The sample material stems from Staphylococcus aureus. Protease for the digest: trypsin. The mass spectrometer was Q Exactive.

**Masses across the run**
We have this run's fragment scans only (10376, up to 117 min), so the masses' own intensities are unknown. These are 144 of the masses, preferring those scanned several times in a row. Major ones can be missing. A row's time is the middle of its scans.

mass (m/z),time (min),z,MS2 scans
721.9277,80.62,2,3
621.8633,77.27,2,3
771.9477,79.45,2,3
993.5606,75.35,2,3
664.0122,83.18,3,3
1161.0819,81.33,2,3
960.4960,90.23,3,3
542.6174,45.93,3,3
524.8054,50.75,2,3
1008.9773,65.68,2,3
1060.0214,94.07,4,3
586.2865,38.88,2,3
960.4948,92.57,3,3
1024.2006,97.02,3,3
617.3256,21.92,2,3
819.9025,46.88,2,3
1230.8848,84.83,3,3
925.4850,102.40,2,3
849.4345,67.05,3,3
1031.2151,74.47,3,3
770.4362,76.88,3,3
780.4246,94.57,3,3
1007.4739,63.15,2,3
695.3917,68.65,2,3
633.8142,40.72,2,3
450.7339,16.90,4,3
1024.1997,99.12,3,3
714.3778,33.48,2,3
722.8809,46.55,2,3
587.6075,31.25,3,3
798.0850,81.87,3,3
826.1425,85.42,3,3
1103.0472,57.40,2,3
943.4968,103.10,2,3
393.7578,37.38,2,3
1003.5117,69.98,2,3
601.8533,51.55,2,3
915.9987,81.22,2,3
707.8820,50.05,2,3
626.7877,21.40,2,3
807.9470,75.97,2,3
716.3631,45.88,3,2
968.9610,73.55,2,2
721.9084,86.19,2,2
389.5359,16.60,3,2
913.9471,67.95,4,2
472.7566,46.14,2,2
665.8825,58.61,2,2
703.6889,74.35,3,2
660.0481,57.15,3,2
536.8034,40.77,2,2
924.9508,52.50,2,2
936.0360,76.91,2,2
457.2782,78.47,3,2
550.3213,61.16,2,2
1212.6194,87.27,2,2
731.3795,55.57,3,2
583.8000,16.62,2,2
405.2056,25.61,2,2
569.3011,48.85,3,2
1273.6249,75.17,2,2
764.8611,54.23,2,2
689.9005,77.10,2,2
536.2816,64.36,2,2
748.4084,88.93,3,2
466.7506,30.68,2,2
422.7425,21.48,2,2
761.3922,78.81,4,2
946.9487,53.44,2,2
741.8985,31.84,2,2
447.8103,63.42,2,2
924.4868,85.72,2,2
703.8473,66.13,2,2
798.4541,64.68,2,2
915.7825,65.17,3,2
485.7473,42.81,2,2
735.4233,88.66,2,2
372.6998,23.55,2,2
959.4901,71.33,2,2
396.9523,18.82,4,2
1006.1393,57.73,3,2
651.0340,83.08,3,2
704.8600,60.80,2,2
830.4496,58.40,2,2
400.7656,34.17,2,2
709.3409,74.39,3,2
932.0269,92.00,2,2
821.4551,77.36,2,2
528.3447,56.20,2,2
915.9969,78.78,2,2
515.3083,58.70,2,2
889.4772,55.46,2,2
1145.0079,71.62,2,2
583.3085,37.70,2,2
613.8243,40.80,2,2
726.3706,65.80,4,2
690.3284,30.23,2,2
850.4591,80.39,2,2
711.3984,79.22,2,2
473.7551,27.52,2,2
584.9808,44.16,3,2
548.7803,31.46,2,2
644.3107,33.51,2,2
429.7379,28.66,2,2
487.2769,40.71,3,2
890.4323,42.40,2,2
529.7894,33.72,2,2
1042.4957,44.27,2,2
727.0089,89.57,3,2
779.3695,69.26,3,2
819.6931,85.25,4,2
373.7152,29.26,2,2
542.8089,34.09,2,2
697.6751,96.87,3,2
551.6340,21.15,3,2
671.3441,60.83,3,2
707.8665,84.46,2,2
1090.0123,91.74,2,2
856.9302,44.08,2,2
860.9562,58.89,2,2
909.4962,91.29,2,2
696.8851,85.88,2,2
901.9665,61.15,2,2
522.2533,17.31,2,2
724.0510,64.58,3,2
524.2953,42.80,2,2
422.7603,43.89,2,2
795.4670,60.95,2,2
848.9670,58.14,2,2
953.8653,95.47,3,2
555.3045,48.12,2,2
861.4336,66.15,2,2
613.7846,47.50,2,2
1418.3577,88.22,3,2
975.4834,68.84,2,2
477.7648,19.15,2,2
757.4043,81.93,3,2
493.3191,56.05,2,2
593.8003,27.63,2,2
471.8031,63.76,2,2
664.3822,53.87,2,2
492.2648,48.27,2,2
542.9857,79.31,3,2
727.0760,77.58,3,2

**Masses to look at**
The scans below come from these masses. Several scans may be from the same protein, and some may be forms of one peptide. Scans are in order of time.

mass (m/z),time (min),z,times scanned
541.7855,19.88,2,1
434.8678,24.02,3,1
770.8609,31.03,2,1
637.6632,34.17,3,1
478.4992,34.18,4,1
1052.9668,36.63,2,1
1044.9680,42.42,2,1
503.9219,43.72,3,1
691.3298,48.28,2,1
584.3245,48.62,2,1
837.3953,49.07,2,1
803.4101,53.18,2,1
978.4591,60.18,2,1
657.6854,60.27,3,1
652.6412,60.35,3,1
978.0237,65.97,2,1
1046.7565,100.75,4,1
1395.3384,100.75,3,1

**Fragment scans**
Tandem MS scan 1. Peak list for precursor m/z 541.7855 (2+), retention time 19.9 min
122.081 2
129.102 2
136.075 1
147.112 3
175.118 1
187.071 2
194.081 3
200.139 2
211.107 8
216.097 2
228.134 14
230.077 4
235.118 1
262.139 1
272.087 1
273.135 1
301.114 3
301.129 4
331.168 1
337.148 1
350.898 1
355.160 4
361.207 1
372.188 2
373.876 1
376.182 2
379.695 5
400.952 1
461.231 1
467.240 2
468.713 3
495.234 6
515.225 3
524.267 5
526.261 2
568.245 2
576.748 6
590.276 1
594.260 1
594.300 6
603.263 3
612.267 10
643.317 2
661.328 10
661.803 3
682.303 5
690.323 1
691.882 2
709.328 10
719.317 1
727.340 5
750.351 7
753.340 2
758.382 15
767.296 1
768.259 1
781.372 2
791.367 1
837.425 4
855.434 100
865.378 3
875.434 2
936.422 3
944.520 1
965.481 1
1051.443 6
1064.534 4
Proposed sequence: VQPPHYVDK (confidence 99%)
Protein: Putative dipeptidase SAV1751 (SAV1751, Q7A2R1)
Fragment ions:
  855.434 y7
  758.382 y6
  228.134 b2
  661.328 y5
  709.328 int. PPHYVD
  211.107 b2-NH3
  495.234 int. PPHY
  594.300 int. PPHYV
  379.695 y6 2+
  524.267 y4
  837.425 y7-H2O
  301.129 int. HY
  147.112 y1
  515.225 int. HYVD
  200.139 a2
  129.102 y1-H2O
  643.317 y5-H2O
  331.168 y5 2+
  262.139 y2
  361.207 y3
  965.481 y8-H2O
  273.135 int. HY-CO
  235.118 int. PH
  136.075 immonium Y

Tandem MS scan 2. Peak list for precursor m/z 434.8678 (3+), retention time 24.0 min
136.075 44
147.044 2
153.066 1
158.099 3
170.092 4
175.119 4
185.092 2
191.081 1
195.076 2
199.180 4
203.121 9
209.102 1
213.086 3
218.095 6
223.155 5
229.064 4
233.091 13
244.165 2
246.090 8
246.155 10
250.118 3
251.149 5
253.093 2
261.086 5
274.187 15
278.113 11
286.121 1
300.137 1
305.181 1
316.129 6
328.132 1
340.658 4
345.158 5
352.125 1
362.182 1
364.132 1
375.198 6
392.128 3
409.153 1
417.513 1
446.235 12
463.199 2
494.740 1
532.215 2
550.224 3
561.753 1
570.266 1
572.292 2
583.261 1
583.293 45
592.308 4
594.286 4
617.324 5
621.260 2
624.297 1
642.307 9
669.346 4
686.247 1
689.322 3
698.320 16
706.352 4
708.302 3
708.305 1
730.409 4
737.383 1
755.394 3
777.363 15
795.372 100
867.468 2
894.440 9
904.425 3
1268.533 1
Proposed sequence: YNMVPDHAEAR (confidence 99%)
Protein: Putative dipeptidase SAV1751 (SAV1751, Q7A2R1)
Fragment ions:
  795.372 y7
  583.293 y5
  136.075 immonium Y
  698.320 y6
  777.363 y7-H2O
  446.235 y4
  278.113 b2
  246.155 y2
  894.440 y8
  246.090 int. NM
  218.095 int. NM-CO
  375.198 y3
  261.086 b2-NH3
  345.158 int. NMV
  175.119 y1
  340.658 y6-H2O 2+
  550.224 int. PDHAE
  392.128 b3-NH3
  213.086 int. PD
  250.118 a2
  253.093 int. DH
  185.092 int. PD-CO
  621.260 int. PDHAEA
  409.153 b3
  570.266 y10 2+
  209.102 int. HA
  561.753 y10-NH3 2+

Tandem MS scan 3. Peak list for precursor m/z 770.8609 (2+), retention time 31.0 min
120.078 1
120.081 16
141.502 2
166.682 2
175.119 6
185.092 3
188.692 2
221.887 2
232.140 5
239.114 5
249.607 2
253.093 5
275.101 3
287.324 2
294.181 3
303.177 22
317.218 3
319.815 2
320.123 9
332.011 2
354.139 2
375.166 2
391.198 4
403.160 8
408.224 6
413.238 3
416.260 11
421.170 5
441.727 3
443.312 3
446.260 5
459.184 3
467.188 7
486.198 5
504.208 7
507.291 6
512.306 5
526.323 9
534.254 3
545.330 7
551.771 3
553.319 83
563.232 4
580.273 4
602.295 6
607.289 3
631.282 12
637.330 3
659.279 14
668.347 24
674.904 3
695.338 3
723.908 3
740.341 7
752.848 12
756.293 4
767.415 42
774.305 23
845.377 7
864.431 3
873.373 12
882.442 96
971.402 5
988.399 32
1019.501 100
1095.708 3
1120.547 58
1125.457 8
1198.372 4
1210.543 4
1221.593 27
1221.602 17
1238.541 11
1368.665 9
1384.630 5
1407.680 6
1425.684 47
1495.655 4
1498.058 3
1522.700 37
Proposed sequence: DGFTTHDVDHIAGR (confidence 99%)
Protein: Putative dipeptidase SAV1751 (SAV1751, Q7A2R1)
Fragment ions:
  1019.501 y9
  882.442 y8
  553.319 y5
  1120.547 y10
  1425.684 y13
  767.415 y7
  988.399 b9
  1221.593 y11
  668.347 y6
  774.305 b7
  303.177 y3
  120.081 immonium F
  659.279 b6
  631.282 a6
  873.373 b8
  416.260 y4
  1238.541 b11
  320.123 b3
  1368.665 y12
  1125.457 b10
  403.160 b4-H2O
  845.377 a8
  504.208 b5-H2O
  467.188 int. HDVD
  602.295 y11-H2O 2+
  1407.680 y13-H2O
  175.119 y1
  232.140 y2
  421.170 b4
  239.114 int. TH
  253.093 int. HD
  1210.543 a11
  756.293 b7-H2O
  563.232 b10 2+
  551.771 y10-H2O 2+
  441.727 y8 2+
  864.431 y8-H2O
  354.139 int. THD

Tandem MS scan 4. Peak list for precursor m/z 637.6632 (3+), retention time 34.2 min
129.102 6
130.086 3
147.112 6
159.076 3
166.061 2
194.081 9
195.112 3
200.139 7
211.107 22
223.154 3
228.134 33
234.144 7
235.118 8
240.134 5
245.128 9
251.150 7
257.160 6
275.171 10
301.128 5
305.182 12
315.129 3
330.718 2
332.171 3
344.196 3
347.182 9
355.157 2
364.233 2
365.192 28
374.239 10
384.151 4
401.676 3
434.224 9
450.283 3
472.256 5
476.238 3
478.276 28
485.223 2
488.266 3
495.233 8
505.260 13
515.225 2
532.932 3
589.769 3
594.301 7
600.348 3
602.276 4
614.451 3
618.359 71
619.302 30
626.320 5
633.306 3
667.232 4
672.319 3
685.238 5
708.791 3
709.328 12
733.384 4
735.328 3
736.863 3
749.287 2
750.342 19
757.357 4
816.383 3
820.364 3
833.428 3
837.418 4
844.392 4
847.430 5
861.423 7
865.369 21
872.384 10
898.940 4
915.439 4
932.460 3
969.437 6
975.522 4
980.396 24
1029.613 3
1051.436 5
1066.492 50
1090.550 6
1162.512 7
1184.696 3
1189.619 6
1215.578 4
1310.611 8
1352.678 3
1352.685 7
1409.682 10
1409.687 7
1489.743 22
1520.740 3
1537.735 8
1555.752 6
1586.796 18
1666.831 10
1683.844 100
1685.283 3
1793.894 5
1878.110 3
Against scan 1, the neutral mass is about 828.41 Da heavier. The peaks in common include scan 1's b2 and y1. Moved by the same mass: scan 1's y2 to 1090.550 (y9 here), y3 to 1189.619 (y10 here), y4 to 1352.685 (y11 here), y5 to 1489.743 (y12 here), y6 to 1586.796 (y13 here).
Proposed sequence: VQPPHYVDKNDPFVQK (confidence 99%)
Protein: Putative dipeptidase SAV1751 (SAV1751, Q7A2R1)
Fragment ions:
  1683.844 y14
  618.359 y5
  228.134 b2
  1489.743 y12
  211.107 b2-NH3
  1586.796 y13
  709.328 int. PPHYVD
  275.171 y2
  1666.831 y14-NH3
  374.239 y3
  245.128 int. PF
  1537.735 b13
  235.118 int. PH
  495.233 int. PPHY
  200.139 a2
  594.301 int. PPHYV
  1352.685 y11
  129.102 y1-H2O
  257.160 y2-H2O
  1090.550 y9
  147.112 y1
  1189.619 y10
  301.128 int. HY
  847.430 y7
  1793.894 y15-H2O
  472.256 int. PFVQ
  975.522 y8
  733.384 y6
  833.428 y14-H2O 2+
  130.086 y1-NH3
  736.863 y12-NH3 2+
  344.196 int. PFV
  332.171 int. PPH
  488.266 y8 2+
  195.112 int. PP
  515.225 int. HYVD
Likely interfering peptide: NIHIPNGDADDMNAEASK [z=3] - y2 234.144, y3 305.182, b3 365.192, y4 434.224, b4 478.276, y5 505.260, y6 619.302, y7 750.342, b8 861.423, y8 865.369, b9 932.460, y9 980.396, y10 1051.436, b11 1162.512

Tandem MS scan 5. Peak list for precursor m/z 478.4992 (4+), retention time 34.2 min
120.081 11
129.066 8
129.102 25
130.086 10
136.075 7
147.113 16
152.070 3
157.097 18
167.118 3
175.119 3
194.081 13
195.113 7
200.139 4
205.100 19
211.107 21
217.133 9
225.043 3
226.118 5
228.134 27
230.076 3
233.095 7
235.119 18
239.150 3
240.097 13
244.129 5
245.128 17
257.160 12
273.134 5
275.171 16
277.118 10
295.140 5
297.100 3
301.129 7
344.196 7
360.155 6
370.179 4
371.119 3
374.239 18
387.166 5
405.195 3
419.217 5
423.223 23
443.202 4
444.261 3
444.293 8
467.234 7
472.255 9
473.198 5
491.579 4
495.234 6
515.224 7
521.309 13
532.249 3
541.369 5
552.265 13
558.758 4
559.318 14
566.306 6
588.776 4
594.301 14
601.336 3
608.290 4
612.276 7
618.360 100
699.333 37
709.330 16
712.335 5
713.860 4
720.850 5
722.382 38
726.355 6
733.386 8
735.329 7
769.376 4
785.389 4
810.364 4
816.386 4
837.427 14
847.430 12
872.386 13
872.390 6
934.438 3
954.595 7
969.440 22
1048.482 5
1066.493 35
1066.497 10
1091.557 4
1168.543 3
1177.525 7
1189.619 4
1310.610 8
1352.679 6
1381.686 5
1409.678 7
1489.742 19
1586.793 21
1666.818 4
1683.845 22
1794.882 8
Same neutral mass as scan 4, at another charge and at about the same time. Shared peaks include that scan's y5, y6, y7, y10, y11, y12, y13 and y14.
Proposed sequence: VQPPHYVDKNDPFVQK (confidence 99%)
Protein: Putative dipeptidase SAV1751 (SAV1751, Q7A2R1)
Fragment ions:
  618.360 y5
  228.134 b2
  129.102 y1-H2O
  1683.845 y14
  211.107 b2-NH3
  1586.793 y13
  1489.742 y12
  374.239 y3
  147.113 y1
  275.171 y2
  709.330 int. PPHYVD
  594.301 int. PPHYV
  521.309 y4
  847.430 y7
  257.160 y2-H2O
  120.081 immonium F
  130.086 y1-NH3
  472.255 int. PFVQ
  1794.882 y15-NH3
  733.386 y6
  344.196 int. PFV
  515.224 int. HYVD
  612.276 int. PHYVD
  136.075 immonium Y
  1352.679 y11
  360.155 int. DPF
  495.234 int. PPHY
  473.198 int. DKND
  1666.818 y14-NH3
  200.139 a2
  785.389 y13-NH3 2+
  1189.619 y10
  769.376 b13 2+
  601.336 y5-NH3

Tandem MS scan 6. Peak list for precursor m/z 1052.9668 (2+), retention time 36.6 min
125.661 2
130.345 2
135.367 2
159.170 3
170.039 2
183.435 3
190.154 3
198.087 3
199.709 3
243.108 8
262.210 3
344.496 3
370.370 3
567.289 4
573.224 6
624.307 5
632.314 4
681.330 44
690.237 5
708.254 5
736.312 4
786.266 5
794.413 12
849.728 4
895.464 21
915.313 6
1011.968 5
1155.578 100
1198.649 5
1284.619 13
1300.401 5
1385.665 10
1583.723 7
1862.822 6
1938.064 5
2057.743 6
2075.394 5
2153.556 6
Proposed sequence: NQTNDM[Oxidation]TEPYTIGGGTYAR (confidence 99%)
Protein: Putative dipeptidase SAV1751 (SAV1751, Q7A2R1)
Fragment ions:
  1155.578 y11
  681.330 y7
  895.464 y9
  1284.619 y12
  794.413 y8
  1385.665 y13
  243.108 b2
  1583.723 y15-CH4SO
  573.224 b5
  1862.822 y17
  624.307 y6
  567.289 y5

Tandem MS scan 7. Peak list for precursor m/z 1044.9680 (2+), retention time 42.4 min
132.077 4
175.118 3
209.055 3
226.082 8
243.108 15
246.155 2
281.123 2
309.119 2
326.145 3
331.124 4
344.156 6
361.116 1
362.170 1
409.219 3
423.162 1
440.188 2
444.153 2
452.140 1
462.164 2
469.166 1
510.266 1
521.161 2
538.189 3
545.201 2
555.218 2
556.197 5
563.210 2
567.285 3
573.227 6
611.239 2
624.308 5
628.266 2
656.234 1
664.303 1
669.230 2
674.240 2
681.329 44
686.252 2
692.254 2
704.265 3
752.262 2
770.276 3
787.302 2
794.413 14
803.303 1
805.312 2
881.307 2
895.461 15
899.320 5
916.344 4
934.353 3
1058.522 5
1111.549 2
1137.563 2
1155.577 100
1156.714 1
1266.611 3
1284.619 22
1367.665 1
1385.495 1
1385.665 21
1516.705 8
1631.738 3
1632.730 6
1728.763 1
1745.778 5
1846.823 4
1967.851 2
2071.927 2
Relative to scan 6, the neutral mass is about 16.00 Da lighter. Recurring here: that scan's y5, y6, y7, y8, y9, y11, y12 and y13. Moved by the same mass: scan 6's y17 to 1846.823.
Proposed sequence: NQTNDMTEPYTIGGGTYAR (confidence 99%)
Protein: Putative dipeptidase SAV1751 (SAV1751, Q7A2R1)
Fragment ions:
  1155.577 y11
  681.329 y7
  1284.619 y12
  1385.665 y13
  243.108 b2
  895.461 y9
  794.413 y8
  1516.705 y14
  226.082 b2-NH3
  344.156 b3
  573.227 b5
  1745.778 y16
  624.308 y6
  1058.522 y10
  556.197 b5-NH3
  1846.823 y17
  916.344 b8-H2O
  331.124 int. TND
  326.145 b3-H2O
  934.353 b8
  1631.738 y15
  175.118 y1
  409.219 y3
  567.285 y5
  1266.611 y12-H2O
  704.265 b6
  1137.563 y11-H2O
  787.302 b7-H2O
  555.218 b5-H2O
  440.188 b4-H2O
  805.312 b7
  686.252 b6-H2O
  246.155 y2
  462.164 int. TNDM
  510.266 y4
  361.116 int. NDM
  664.303 y7-NH3
  1728.763 y16-NH3
  362.170 int. PYT
  1367.665 y13-H2O

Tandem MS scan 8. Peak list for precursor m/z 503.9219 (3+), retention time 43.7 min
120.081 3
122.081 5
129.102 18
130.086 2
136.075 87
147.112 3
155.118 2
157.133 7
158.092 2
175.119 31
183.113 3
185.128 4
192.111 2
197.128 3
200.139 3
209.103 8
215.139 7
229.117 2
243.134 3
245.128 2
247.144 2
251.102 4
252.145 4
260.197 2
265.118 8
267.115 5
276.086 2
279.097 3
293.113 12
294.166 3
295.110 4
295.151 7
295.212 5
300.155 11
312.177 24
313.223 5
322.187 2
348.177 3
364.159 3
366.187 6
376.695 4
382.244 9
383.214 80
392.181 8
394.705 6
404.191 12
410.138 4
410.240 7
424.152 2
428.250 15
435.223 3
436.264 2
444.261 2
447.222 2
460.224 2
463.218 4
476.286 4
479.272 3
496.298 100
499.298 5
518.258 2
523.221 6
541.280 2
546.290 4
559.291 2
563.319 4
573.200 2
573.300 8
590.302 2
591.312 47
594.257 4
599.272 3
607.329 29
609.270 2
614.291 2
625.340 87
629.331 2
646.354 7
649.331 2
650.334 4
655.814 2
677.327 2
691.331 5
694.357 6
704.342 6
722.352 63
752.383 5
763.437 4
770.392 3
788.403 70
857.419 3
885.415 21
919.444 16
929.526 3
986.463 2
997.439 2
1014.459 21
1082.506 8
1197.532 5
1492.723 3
Proposed sequence: KALDYMYEIAHR (confidence 99%)
Protein: Putative dipeptidase SAV1751 (SAV1751, Q7A2R1)
Fragment ions:
  496.298 y4
  136.075 immonium Y
  625.340 y5
  383.214 y3
  788.403 y6
  722.352 b6
  591.312 b5
  175.119 y1
  607.329 y5-H2O
  312.177 y2
  1014.459 b8
  885.415 b7
  919.444 y7
  428.250 b4
  293.113 int. YE
  300.155 int. ALD
  392.181 int. LDY
  573.300 b5-H2O
  265.118 int. YE-CO
  209.103 int. AH
  1082.506 y8
  215.139 int. EI-CO
  295.151 y2-NH3
  410.240 b4-H2O
  157.133 int. AL-CO
  394.705 y6 2+
  694.357 a6
  704.342 b6-H2O
  366.187 y3-NH3
  523.221 int. LDYM
  313.223 b3
  1197.532 y9
  691.331 y11 2+
  295.212 b3-H2O
  267.115 int. YM-CO
  563.319 a5
  251.102 int. DY-CO
  410.138 int. DYM
  463.218 int. ALDY
  185.128 int. AL
  295.110 int. YM
  200.139 b2
  479.272 y4-NH3
  599.272 y9 2+
  183.113 b2-NH3
  294.166 y2-H2O
  857.419 a7
  770.392 y6-H2O
  279.097 int. DY
  243.134 int. EI
  460.224 y7 2+
  986.463 a8
  997.439 b8-NH3
  655.814 y10 2+
  229.117 int. LD
  424.152 int. MYE
  158.092 y1-NH3
  573.200 int. DYMY
  322.187 int. IAH
  192.111 y3 2+

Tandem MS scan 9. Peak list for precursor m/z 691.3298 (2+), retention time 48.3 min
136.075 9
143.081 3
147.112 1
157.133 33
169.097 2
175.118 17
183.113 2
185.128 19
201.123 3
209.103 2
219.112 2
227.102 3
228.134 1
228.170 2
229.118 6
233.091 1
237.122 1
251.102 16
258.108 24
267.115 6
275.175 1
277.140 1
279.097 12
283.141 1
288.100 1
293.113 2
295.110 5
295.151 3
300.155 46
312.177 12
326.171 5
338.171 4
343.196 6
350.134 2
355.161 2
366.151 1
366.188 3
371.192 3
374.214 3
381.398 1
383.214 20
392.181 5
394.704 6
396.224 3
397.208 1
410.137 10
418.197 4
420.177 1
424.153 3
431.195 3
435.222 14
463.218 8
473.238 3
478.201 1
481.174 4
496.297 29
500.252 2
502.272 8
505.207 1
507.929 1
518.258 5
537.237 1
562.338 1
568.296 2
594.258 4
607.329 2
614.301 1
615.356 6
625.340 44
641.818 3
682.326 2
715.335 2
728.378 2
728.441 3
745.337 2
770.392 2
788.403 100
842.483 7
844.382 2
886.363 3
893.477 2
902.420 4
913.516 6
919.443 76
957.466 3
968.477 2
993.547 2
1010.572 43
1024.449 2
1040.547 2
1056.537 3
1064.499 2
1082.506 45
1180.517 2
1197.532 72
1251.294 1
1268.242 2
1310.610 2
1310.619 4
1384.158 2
Relative to scan 8, the neutral mass is about 128.10 Da lighter. The peaks in common include that scan's y3, y4, y5, y6, y6 2+, y7, y8 and y9. Shifted by that mass: scan 8's b3 to 185.128 (b2 here), b4 to 300.155 (b3 here), b5 to 463.218 (b4 here), b6 to 594.258 (b5 here), b8 to 886.363 (b7 here).
Proposed sequence: ALDYMYEIAHR (confidence 99%)
Protein: Putative dipeptidase SAV1751 (SAV1751, Q7A2R1)
Fragment ions:
  788.403 y6
  919.443 y7
  1197.532 y9
  300.155 b3
  1082.506 y8
  625.340 y5
  157.133 a2
  496.297 y4
  383.214 y3
  185.128 b2
  175.118 y1
  251.102 int. DY-CO
  435.222 a4
  312.177 y2
  279.097 int. DY
  410.137 int. DYM
  136.075 immonium Y
  463.218 b4
  229.118 int. LD
  267.115 int. YM-CO
  394.704 y6 2+
  392.181 int. LDY
  295.110 int. YM
  902.420 y7-NH3
  1310.619 y10
  594.258 b5
  295.151 y2-NH3
  201.123 int. LD-CO
  424.153 int. MYE
  366.188 y3-NH3
  886.363 b7
  1180.517 y9-NH3
  293.113 int. YE
  607.329 y5-H2O
  209.103 int. AH
  770.392 y6-H2O
  1064.499 y8-H2O
  682.326 precursor-H2O 2+
  537.237 int. MYEI
Likely interfering peptide: AADLPANLIQAQR [z=2] - b2 143.081, b3 258.108, b4 371.192, y3 374.214, y4 502.272, y5 615.356, y6 728.441, y7 842.483, y8 913.516, y9 1010.572

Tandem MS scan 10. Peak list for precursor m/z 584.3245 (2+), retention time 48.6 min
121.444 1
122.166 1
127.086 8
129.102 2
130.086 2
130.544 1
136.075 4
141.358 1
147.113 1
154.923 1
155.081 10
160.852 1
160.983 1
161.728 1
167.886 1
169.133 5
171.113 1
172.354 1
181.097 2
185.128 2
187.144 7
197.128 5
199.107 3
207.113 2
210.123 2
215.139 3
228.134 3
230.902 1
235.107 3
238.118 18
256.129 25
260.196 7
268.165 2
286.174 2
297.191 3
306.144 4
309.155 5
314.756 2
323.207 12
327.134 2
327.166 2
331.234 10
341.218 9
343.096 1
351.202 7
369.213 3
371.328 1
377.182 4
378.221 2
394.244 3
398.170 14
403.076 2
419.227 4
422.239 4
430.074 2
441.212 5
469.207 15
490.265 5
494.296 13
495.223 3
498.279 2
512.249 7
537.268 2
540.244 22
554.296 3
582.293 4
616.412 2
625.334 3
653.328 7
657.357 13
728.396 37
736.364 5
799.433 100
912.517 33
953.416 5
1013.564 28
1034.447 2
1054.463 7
Proposed sequence: GPTIAAYYAIK (confidence 99%)
Protein: Putative dipeptidase SAV1751 (SAV1751, Q7A2R1)
Fragment ions:
  799.433 y7
  728.396 y6
  912.517 y8
  1013.564 y9
  256.129 b3
  238.118 b3-H2O
  469.207 int. AAYY
  398.170 int. AYY
  494.296 y4
  657.357 y5
  155.081 b2
  331.234 y3
  341.218 a4
  127.086 a2
  187.144 int. TI-CO
  260.196 y2
  351.202 b4-H2O
  197.128 int. TI-H2O
  422.239 b5-H2O
  136.075 immonium Y
  419.227 int. IAAY
  306.144 int. AAY
  235.107 int. AY
  228.134 a3
  199.107 int. PT
  369.213 b4
  215.139 int. TI
  327.134 int. YY
  181.097 int. PT-H2O
  268.165 int. TIA-H2O
  498.279 y9-H2O 2+
  129.102 y1-H2O
  286.174 int. TIA
  207.113 int. AY-CO
  130.086 y1-NH3
  185.128 int. IA
  147.113 y1
  171.113 int. PT-CO

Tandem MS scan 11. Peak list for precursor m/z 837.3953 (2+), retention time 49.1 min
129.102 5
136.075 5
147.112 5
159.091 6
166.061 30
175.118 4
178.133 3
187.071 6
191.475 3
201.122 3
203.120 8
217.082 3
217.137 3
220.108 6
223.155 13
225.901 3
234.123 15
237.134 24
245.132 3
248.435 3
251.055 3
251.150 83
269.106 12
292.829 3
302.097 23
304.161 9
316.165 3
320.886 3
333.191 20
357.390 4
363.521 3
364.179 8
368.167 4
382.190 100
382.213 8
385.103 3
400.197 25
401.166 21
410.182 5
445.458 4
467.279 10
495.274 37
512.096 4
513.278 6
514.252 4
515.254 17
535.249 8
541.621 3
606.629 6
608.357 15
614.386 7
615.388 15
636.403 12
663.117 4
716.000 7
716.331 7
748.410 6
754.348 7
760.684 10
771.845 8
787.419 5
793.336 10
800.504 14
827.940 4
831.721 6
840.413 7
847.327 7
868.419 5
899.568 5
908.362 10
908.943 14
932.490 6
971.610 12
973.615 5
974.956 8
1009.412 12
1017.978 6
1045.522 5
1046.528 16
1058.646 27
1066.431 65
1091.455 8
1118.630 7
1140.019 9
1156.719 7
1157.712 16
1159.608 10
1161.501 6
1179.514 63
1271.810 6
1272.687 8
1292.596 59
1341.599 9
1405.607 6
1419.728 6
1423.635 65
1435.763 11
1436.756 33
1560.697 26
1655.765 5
Proposed sequence: IHMIIGTDEESDWK (confidence 99%)
Protein: Putative dipeptidase SAV1751 (SAV1751, Q7A2R1)
Fragment ions:
  382.190 b3
  251.150 b2
  1423.635 y12
  1066.431 y9
  1179.514 y10
  1292.596 y11
  495.274 b4
  1560.697 y13
  333.191 y2
  608.357 b5
  223.155 a2
  1009.412 y8
  269.106 int. HM
  793.336 y6
  467.279 a4
  908.362 y7
  1341.599 b12
  364.179 b3-H2O
  535.249 y4
  771.845 y13-H2O 2+
  1161.501 y10-H2O
  748.410 b7-H2O
  159.091 immonium W
  147.112 y1
  129.102 y1-H2O
  316.165 y2-NH3
  217.137 int. MI-CO
  245.132 int. MI
  217.082 int. TD

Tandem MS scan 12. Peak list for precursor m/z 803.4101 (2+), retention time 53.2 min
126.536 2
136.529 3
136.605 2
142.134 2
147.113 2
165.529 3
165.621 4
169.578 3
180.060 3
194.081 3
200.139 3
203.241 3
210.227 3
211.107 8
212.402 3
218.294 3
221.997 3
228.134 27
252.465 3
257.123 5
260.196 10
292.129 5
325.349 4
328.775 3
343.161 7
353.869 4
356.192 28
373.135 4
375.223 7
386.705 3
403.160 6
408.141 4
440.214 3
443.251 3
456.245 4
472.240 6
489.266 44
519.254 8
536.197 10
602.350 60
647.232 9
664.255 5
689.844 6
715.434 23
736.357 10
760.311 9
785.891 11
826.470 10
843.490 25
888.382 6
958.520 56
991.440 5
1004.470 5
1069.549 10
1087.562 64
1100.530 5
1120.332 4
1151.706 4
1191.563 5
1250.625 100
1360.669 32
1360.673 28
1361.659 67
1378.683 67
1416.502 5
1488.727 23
Proposed sequence: VQQYEDQIINDLK (confidence 99%)
Protein: Putative dipeptidase SAV1751 (SAV1751, Q7A2R1)
Fragment ions:
  1250.625 y10
  1378.683 y11
  1361.659 y11-NH3
  1087.562 y9
  602.350 y5
  958.520 y8
  489.266 y4
  1360.673 y11-H2O
  356.192 b3
  228.134 b2
  843.490 y7
  715.434 y6
  1488.727 y12-H2O
  260.196 y2
  536.197 int. QYED
  826.470 y7-NH3
  1069.549 y9-H2O
  519.254 b4
  211.107 b2-NH3
  375.223 y3
  343.161 int. IND
  472.240 y4-NH3
  689.844 y11 2+
  1004.470 b8
  1100.530 b9-NH3
  257.123 int. QQ
  292.129 int. QY
  456.245 int. IIND
  408.141 int. YED
  373.135 int. EDQ
  200.139 a2
  147.113 y1

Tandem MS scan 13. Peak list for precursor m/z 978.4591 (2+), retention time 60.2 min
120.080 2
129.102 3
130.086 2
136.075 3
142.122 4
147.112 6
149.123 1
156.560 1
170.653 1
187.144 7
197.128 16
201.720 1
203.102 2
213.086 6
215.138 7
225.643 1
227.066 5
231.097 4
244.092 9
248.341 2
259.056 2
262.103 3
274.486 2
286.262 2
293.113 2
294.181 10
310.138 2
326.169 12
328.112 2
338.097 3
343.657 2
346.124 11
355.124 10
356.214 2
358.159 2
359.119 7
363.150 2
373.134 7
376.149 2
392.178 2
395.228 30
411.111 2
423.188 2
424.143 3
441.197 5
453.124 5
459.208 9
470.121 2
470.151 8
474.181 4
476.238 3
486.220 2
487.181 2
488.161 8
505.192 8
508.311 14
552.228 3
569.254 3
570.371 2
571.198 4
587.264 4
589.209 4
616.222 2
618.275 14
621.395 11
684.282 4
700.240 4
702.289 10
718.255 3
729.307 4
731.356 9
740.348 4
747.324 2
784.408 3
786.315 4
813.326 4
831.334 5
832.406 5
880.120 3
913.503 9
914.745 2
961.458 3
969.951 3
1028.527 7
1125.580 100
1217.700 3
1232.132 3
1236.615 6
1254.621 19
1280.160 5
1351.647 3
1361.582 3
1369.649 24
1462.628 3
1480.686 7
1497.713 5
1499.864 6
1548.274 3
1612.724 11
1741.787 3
Proposed sequence: LTEDQDEPDYELITFK (confidence 99%)
Protein: Putative dipeptidase SAV1751 (SAV1751, Q7A2R1)
Fragment ions:
  1125.580 y9
  395.228 y3
  1369.649 y11
  1254.621 y10
  197.128 b2-H2O
  618.275 int. PDYEL
  508.311 y4
  326.169 b3-H2O
  346.124 int. TED
  621.395 y5
  1612.724 y13
  355.124 int. EDQ-H2O
  702.289 b6
  294.181 y2
  244.092 int. DQ
  913.503 y7
  459.208 b4
  731.356 int. PDYELI
  488.161 int. EDQD
  505.192 int. EPDY
  187.144 a2
  1028.527 y8
  373.134 int. EDQ
  215.138 b2
  1480.686 y12-NH3
  359.119 int. DQD
  1236.615 y10-H2O
  147.112 y1
  213.086 int. PD
  441.197 b4-H2O
  831.334 b7
  1497.713 y12
  684.282 b6-H2O
  813.326 b7-H2O
  231.097 int. TE
  587.264 b5
  740.348 y12-H2O 2+
  474.181 int. TEDQ
  136.075 immonium Y
  569.254 b5-H2O
  1351.647 y11-H2O
  1741.787 y14
  969.951 precursor-NH3 2+
  129.102 y1-H2O
  293.113 int. YE
  130.086 y1-NH3
  376.149 int. PDY
  328.112 int. TED-H2O
  120.080 immonium F
  203.102 int. TE-CO
  356.214 int. ELI

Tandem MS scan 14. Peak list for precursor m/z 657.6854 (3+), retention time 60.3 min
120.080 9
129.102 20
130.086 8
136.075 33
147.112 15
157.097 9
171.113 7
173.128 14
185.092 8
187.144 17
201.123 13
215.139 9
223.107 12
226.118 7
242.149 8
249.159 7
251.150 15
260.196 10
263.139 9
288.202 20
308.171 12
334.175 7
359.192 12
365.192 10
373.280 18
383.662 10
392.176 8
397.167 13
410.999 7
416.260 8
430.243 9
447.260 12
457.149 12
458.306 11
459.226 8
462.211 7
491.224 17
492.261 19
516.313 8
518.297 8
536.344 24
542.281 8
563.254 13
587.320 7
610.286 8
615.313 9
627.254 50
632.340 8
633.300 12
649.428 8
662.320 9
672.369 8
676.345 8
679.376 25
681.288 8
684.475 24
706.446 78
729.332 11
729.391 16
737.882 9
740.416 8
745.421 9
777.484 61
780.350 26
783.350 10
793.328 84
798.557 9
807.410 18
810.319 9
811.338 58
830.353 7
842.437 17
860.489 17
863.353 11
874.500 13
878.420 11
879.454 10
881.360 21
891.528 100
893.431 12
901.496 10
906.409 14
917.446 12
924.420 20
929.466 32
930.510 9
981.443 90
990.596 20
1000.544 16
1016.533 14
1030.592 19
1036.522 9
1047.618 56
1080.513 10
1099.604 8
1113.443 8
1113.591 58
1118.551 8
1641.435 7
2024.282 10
Proposed sequence: AVHGM[Oxidation]DPSIGVNAGLYLLK (confidence 99%)
Protein: Putative dipeptidase SAV1751 (SAV1751, Q7A2R1)
Fragment ions:
  891.528 y8
  981.443 b10
  793.328 b8-H2O
  706.446 y6
  777.484 y7
  811.338 b8
  1047.618 y10
  627.254 b6
  136.075 immonium Y
  536.344 y4
  990.596 y9
  924.420 b9
  129.102 y1-H2O
  1030.592 y10-NH3
  373.280 y3
  187.144 y3 2+
  491.224 b10 2+
  147.112 y1
  906.409 b9-H2O
  397.167 b8-H2O 2+
  874.500 y8-NH3
  563.254 b6-CH4SO
  457.149 int. HGM[Oxidation]D
  308.171 b3
  917.446 b10-CH4SO
  447.260 int. GLYL
  633.300 b13 2+
  365.192 b4
  260.196 y2
  1080.513 b11
  157.097 int. GV
  185.092 int. PS
  649.428 y5
  242.149 int. AGL
  130.086 y1-NH3
  334.175 int. GLY
  171.113 b2
Likely interfering peptide: LSPSSLGLEPWK [z=2] - b2 201.123, y3 430.243, y5 672.369, y6 729.391, y9 1016.533, y10 1113.591

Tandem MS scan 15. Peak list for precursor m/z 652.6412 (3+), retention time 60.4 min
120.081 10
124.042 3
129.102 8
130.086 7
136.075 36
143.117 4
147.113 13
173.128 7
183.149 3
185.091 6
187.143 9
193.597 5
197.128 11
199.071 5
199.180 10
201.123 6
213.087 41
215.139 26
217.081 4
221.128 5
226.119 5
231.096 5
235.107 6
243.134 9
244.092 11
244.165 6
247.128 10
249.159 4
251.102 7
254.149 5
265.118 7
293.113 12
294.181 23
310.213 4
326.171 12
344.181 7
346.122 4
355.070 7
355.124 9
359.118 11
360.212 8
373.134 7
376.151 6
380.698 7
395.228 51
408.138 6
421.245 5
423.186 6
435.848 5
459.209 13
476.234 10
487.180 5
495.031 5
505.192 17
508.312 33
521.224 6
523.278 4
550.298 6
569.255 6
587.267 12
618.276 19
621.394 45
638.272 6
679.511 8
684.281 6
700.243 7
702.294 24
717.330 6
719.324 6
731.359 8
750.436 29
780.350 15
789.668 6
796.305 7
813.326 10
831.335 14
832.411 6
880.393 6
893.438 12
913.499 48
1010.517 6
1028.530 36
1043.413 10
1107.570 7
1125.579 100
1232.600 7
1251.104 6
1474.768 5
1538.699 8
The same neutral mass as scan 13, at another charge and at about the same time. Recurring here: scan 13's y1, y2, y3, y4, y5, y7, y8 and y9.
Proposed sequence: LTEDQDEPDYELITFK (confidence 99%)
Protein: Putative dipeptidase SAV1751 (SAV1751, Q7A2R1)
Fragment ions:
  1125.579 y9
  395.228 y3
  913.499 y7
  621.394 y5
  213.087 int. PD
  1028.530 y8
  136.075 immonium Y
  508.312 y4
  750.436 y6
  215.139 b2
  702.294 b6
  294.181 y2
  618.276 int. PDYEL
  505.192 int. EPDY
  831.335 b7
  459.209 b4
  147.113 y1
  326.171 b3-H2O
  293.113 int. YE
  587.267 b5
  197.128 b2-H2O
  359.118 int. DQD
  244.092 int. DQ
  120.081 immonium F
  813.326 b7-H2O
  1043.413 b9
  187.143 a2
  243.134 int. EL
  355.124 int. EDQ-H2O
  129.102 y1-H2O
  731.359 int. PDYELI
  1107.570 y9-H2O
  130.086 y1-NH3
  344.181 b3
  373.134 int. EDQ
  265.118 int. YE-CO
  569.255 b5-H2O
  185.091 int. PD-CO
  684.281 b6-H2O
  376.151 int. PDY
  1010.517 y8-H2O
  408.138 int. DYE
  521.224 int. DYEL
  231.096 int. TE
  346.122 int. TED

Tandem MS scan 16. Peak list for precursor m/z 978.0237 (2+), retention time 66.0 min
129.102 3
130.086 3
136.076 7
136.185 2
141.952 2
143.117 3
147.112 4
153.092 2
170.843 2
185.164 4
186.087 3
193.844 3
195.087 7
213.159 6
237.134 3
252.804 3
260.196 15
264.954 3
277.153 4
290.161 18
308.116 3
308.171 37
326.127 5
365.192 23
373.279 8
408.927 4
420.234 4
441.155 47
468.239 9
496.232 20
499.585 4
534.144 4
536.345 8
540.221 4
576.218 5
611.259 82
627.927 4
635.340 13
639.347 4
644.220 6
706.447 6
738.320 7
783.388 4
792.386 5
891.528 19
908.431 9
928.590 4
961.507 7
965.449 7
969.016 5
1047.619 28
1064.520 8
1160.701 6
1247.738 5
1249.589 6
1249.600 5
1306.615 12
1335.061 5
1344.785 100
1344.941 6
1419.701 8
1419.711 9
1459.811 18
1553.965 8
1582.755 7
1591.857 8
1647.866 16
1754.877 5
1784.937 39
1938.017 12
Relative to scan 14, this peptide measures about 16.00 Da lighter. The peaks in common include that scan's b4, y1, y2, y3, y4, y6, y8 and y10. Moved by the same mass: scan 14's b6 to 611.259, b9 to 908.431, b10 to 965.449, b11 to 1064.520.
Proposed sequence: AVHGMDPSIGVNAGLYLLK (confidence 99%)
Protein: Putative dipeptidase SAV1751 (SAV1751, Q7A2R1)
Fragment ions:
  1344.785 y13
  611.259 b6
  441.155 int. HGMD
  1784.937 y17
  308.171 b3
  1047.619 y10
  365.192 b4
  496.232 b5
  891.528 y8
  290.161 b3-H2O
  1459.811 y14
  1647.866 y16
  260.196 y2
  1306.615 b14
  468.239 a5
  908.431 b9
  373.279 y3
  1419.701 b15
  1064.520 b11
  536.345 y4
  1582.755 b16
  136.076 immonium Y
  965.449 b10
  195.087 int. HG
  706.447 y6
  1160.701 y11
  326.127 int. HGM
  969.016 precursor-H2O 2+
  1247.738 y12
  1249.600 b13
  147.112 y1
  277.153 int. LY
  186.087 int. NA
  237.134 int. VH
  129.102 y1-H2O
  130.086 y1-NH3
  143.117 a2

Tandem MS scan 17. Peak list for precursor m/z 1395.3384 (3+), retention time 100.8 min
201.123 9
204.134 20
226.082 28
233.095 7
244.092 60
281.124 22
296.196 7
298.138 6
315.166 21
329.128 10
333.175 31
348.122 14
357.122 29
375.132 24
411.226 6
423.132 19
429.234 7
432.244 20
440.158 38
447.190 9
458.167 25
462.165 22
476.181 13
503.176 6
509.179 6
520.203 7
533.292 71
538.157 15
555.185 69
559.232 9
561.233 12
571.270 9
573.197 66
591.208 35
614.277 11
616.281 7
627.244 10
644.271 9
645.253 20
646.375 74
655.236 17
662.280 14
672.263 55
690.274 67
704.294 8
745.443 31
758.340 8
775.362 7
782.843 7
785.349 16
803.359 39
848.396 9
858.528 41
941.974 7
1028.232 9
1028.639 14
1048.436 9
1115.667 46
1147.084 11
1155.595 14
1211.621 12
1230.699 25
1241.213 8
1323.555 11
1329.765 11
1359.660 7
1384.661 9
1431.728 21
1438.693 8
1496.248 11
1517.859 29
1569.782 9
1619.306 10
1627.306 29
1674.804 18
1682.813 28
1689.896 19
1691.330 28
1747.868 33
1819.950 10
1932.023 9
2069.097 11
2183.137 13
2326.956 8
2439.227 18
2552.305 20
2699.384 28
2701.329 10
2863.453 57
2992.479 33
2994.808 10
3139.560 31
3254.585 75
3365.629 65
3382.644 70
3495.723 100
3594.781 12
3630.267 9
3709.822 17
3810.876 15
Proposed sequence: ENMTDVIQDFEYFLEQNHLQGDSTVDSGILVLTVEGK (confidence 99%)
Protein: Putative dipeptidase SAV1751 (SAV1751, Q7A2R1)
Fragment ions:
  646.375 y6
  533.292 y5
  690.274 b6
  573.197 b5-H2O
  244.092 b2
  672.263 b6-H2O
  1115.667 y11
  858.528 y8
  803.359 b7
  591.208 b5
  1747.868 y31 2+
  745.443 y7
  333.175 y3
  1627.306 y29 2+
  357.122 b3-H2O
  226.082 b2-H2O
  1691.330 y30 2+
  2699.384 y25
  1682.813 y30-NH3 2+
  458.167 b4-H2O
  1230.699 y12
  375.132 b3
  462.165 int. NMTD
  315.166 y3-H2O
  1431.728 y26 2+
  2552.305 y24
  204.134 y2
  432.244 y4
  1689.896 y17
  2439.227 y23
  785.349 b7-H2O
  662.280 a6
  1028.639 y10
  1155.595 y22 2+
  348.122 int. MTD
  476.181 b4
  1496.248 y27 2+
  1329.765 y13
  1147.084 y22-NH3 2+
  201.123 int. TV
  1569.782 y28 2+
  447.190 int. MTDV
  233.095 int. MT
  775.362 a7
  429.234 int. TDVI
  520.203 int. QDFE

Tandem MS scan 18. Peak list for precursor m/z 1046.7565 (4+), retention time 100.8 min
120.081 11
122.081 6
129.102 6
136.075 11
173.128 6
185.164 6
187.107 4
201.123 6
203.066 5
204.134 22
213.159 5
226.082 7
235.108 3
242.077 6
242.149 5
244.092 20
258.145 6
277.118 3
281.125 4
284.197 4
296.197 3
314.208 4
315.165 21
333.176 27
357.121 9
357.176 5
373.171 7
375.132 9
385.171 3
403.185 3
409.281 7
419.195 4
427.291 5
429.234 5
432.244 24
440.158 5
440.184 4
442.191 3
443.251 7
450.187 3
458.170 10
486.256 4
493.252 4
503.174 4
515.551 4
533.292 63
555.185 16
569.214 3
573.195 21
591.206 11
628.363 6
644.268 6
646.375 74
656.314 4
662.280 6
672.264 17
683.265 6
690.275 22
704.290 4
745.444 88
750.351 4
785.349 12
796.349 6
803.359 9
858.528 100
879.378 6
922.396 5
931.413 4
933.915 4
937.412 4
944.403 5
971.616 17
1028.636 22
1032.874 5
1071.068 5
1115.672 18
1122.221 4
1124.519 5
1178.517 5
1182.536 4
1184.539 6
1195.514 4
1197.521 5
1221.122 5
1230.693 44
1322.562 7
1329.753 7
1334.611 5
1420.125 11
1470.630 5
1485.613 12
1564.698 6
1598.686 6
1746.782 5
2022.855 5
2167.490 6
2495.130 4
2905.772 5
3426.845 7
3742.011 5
The same neutral mass as scan 17, at another charge and at about the same time. Recurring here: that scan's y5, y6, y7, y8, y10, y11, y12 and y13.
Proposed sequence: ENMTDVIQDFEYFLEQNHLQGDSTVDSGILVLTVEGK (confidence 99%)
Protein: Putative dipeptidase SAV1751 (SAV1751, Q7A2R1)
Fragment ions:
  858.528 y8
  745.444 y7
  646.375 y6
  533.292 y5
  1230.693 y12
  333.176 y3
  432.244 y4
  204.134 y2
  690.275 b6
  1028.636 y10
  315.165 y3-H2O
  573.195 b5-H2O
  244.092 b2
  1115.672 y11
  672.264 b6-H2O
  971.616 y9
  1485.613 b12
  785.349 b7-H2O
  120.081 immonium F
  136.075 immonium Y
  591.206 b5
  458.170 b4-H2O
  803.359 b7
  357.121 b3-H2O
  375.132 b3
  226.082 b2-H2O
  1322.562 b11
  1329.753 y13
  443.251 int. LTVE
  373.171 int. DSGI
  185.164 int. VI-CO
  173.128 int. TV-CO
  129.102 y1-H2O
  628.363 y6-H2O
  201.123 int. TV
  662.280 a6
  1598.686 b28-NH3 2+
  258.145 y5-H2O 2+
  242.149 int. IQ
  213.159 int. VI
  427.291 int. LVLT
  203.066 int. DS
  357.176 int. IQD
  429.234 int. TDVI
  493.252 int. QNHL
  2495.130 b20
  931.413 b8
  314.208 int. VLT
  284.197 int. GIL
  440.184 int. FEY
  187.107 y2-NH3
  277.118 int. FE
  403.185 int. DSTV
  296.197 int. VLT-H2O

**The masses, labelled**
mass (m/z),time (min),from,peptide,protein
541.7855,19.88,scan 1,VQPPHYVDK,SAV1751
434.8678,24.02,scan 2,YNMVPDHAEAR,SAV1751
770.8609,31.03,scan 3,DGFTTHDVDHIAGR,SAV1751
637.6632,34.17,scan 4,VQPPHYVDKNDPFVQK,SAV1751
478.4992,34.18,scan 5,VQPPHYVDKNDPFVQK,SAV1751
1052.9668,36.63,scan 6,NQTNDM[Oxidation]TEPYTIGGGTYAR,SAV1751
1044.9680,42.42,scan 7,NQTNDMTEPYTIGGGTYAR,SAV1751
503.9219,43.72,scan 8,KALDYMYEIAHR,SAV1751
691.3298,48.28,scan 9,ALDYMYEIAHR,SAV1751
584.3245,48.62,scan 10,GPTIAAYYAIK,SAV1751
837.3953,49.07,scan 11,IHMIIGTDEESDWK,SAV1751
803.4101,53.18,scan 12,VQQYEDQIINDLK,SAV1751
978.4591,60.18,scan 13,LTEDQDEPDYELITFK,SAV1751
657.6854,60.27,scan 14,AVHGM[Oxidation]DPSIGVNAGLYLLK,SAV1751
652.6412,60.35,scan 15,LTEDQDEPDYELITFK,SAV1751
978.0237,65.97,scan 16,AVHGMDPSIGVNAGLYLLK,SAV1751
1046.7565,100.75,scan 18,ENMTDVIQDFEYFLEQNHLQGDSTVDSGILVLTVEGK,SAV1751
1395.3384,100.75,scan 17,ENMTDVIQDFEYFLEQNHLQGDSTVDSGILVLTVEGK,SAV1751

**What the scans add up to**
- Scans 1, 2, 3, 4, 5, 6, 7, 8, 9, 10, 11, 12, 13, 14, 15, 16, 17 and 18: 13 peptides of Putative dipeptidase SAV1751 (SAV1751, Q7A2R1). These scans cover residues 6-18, 44-69, 118-128, 141-154, 195-210, 215-225, 230-285, 380-395 and 402-420 of its 469 residues.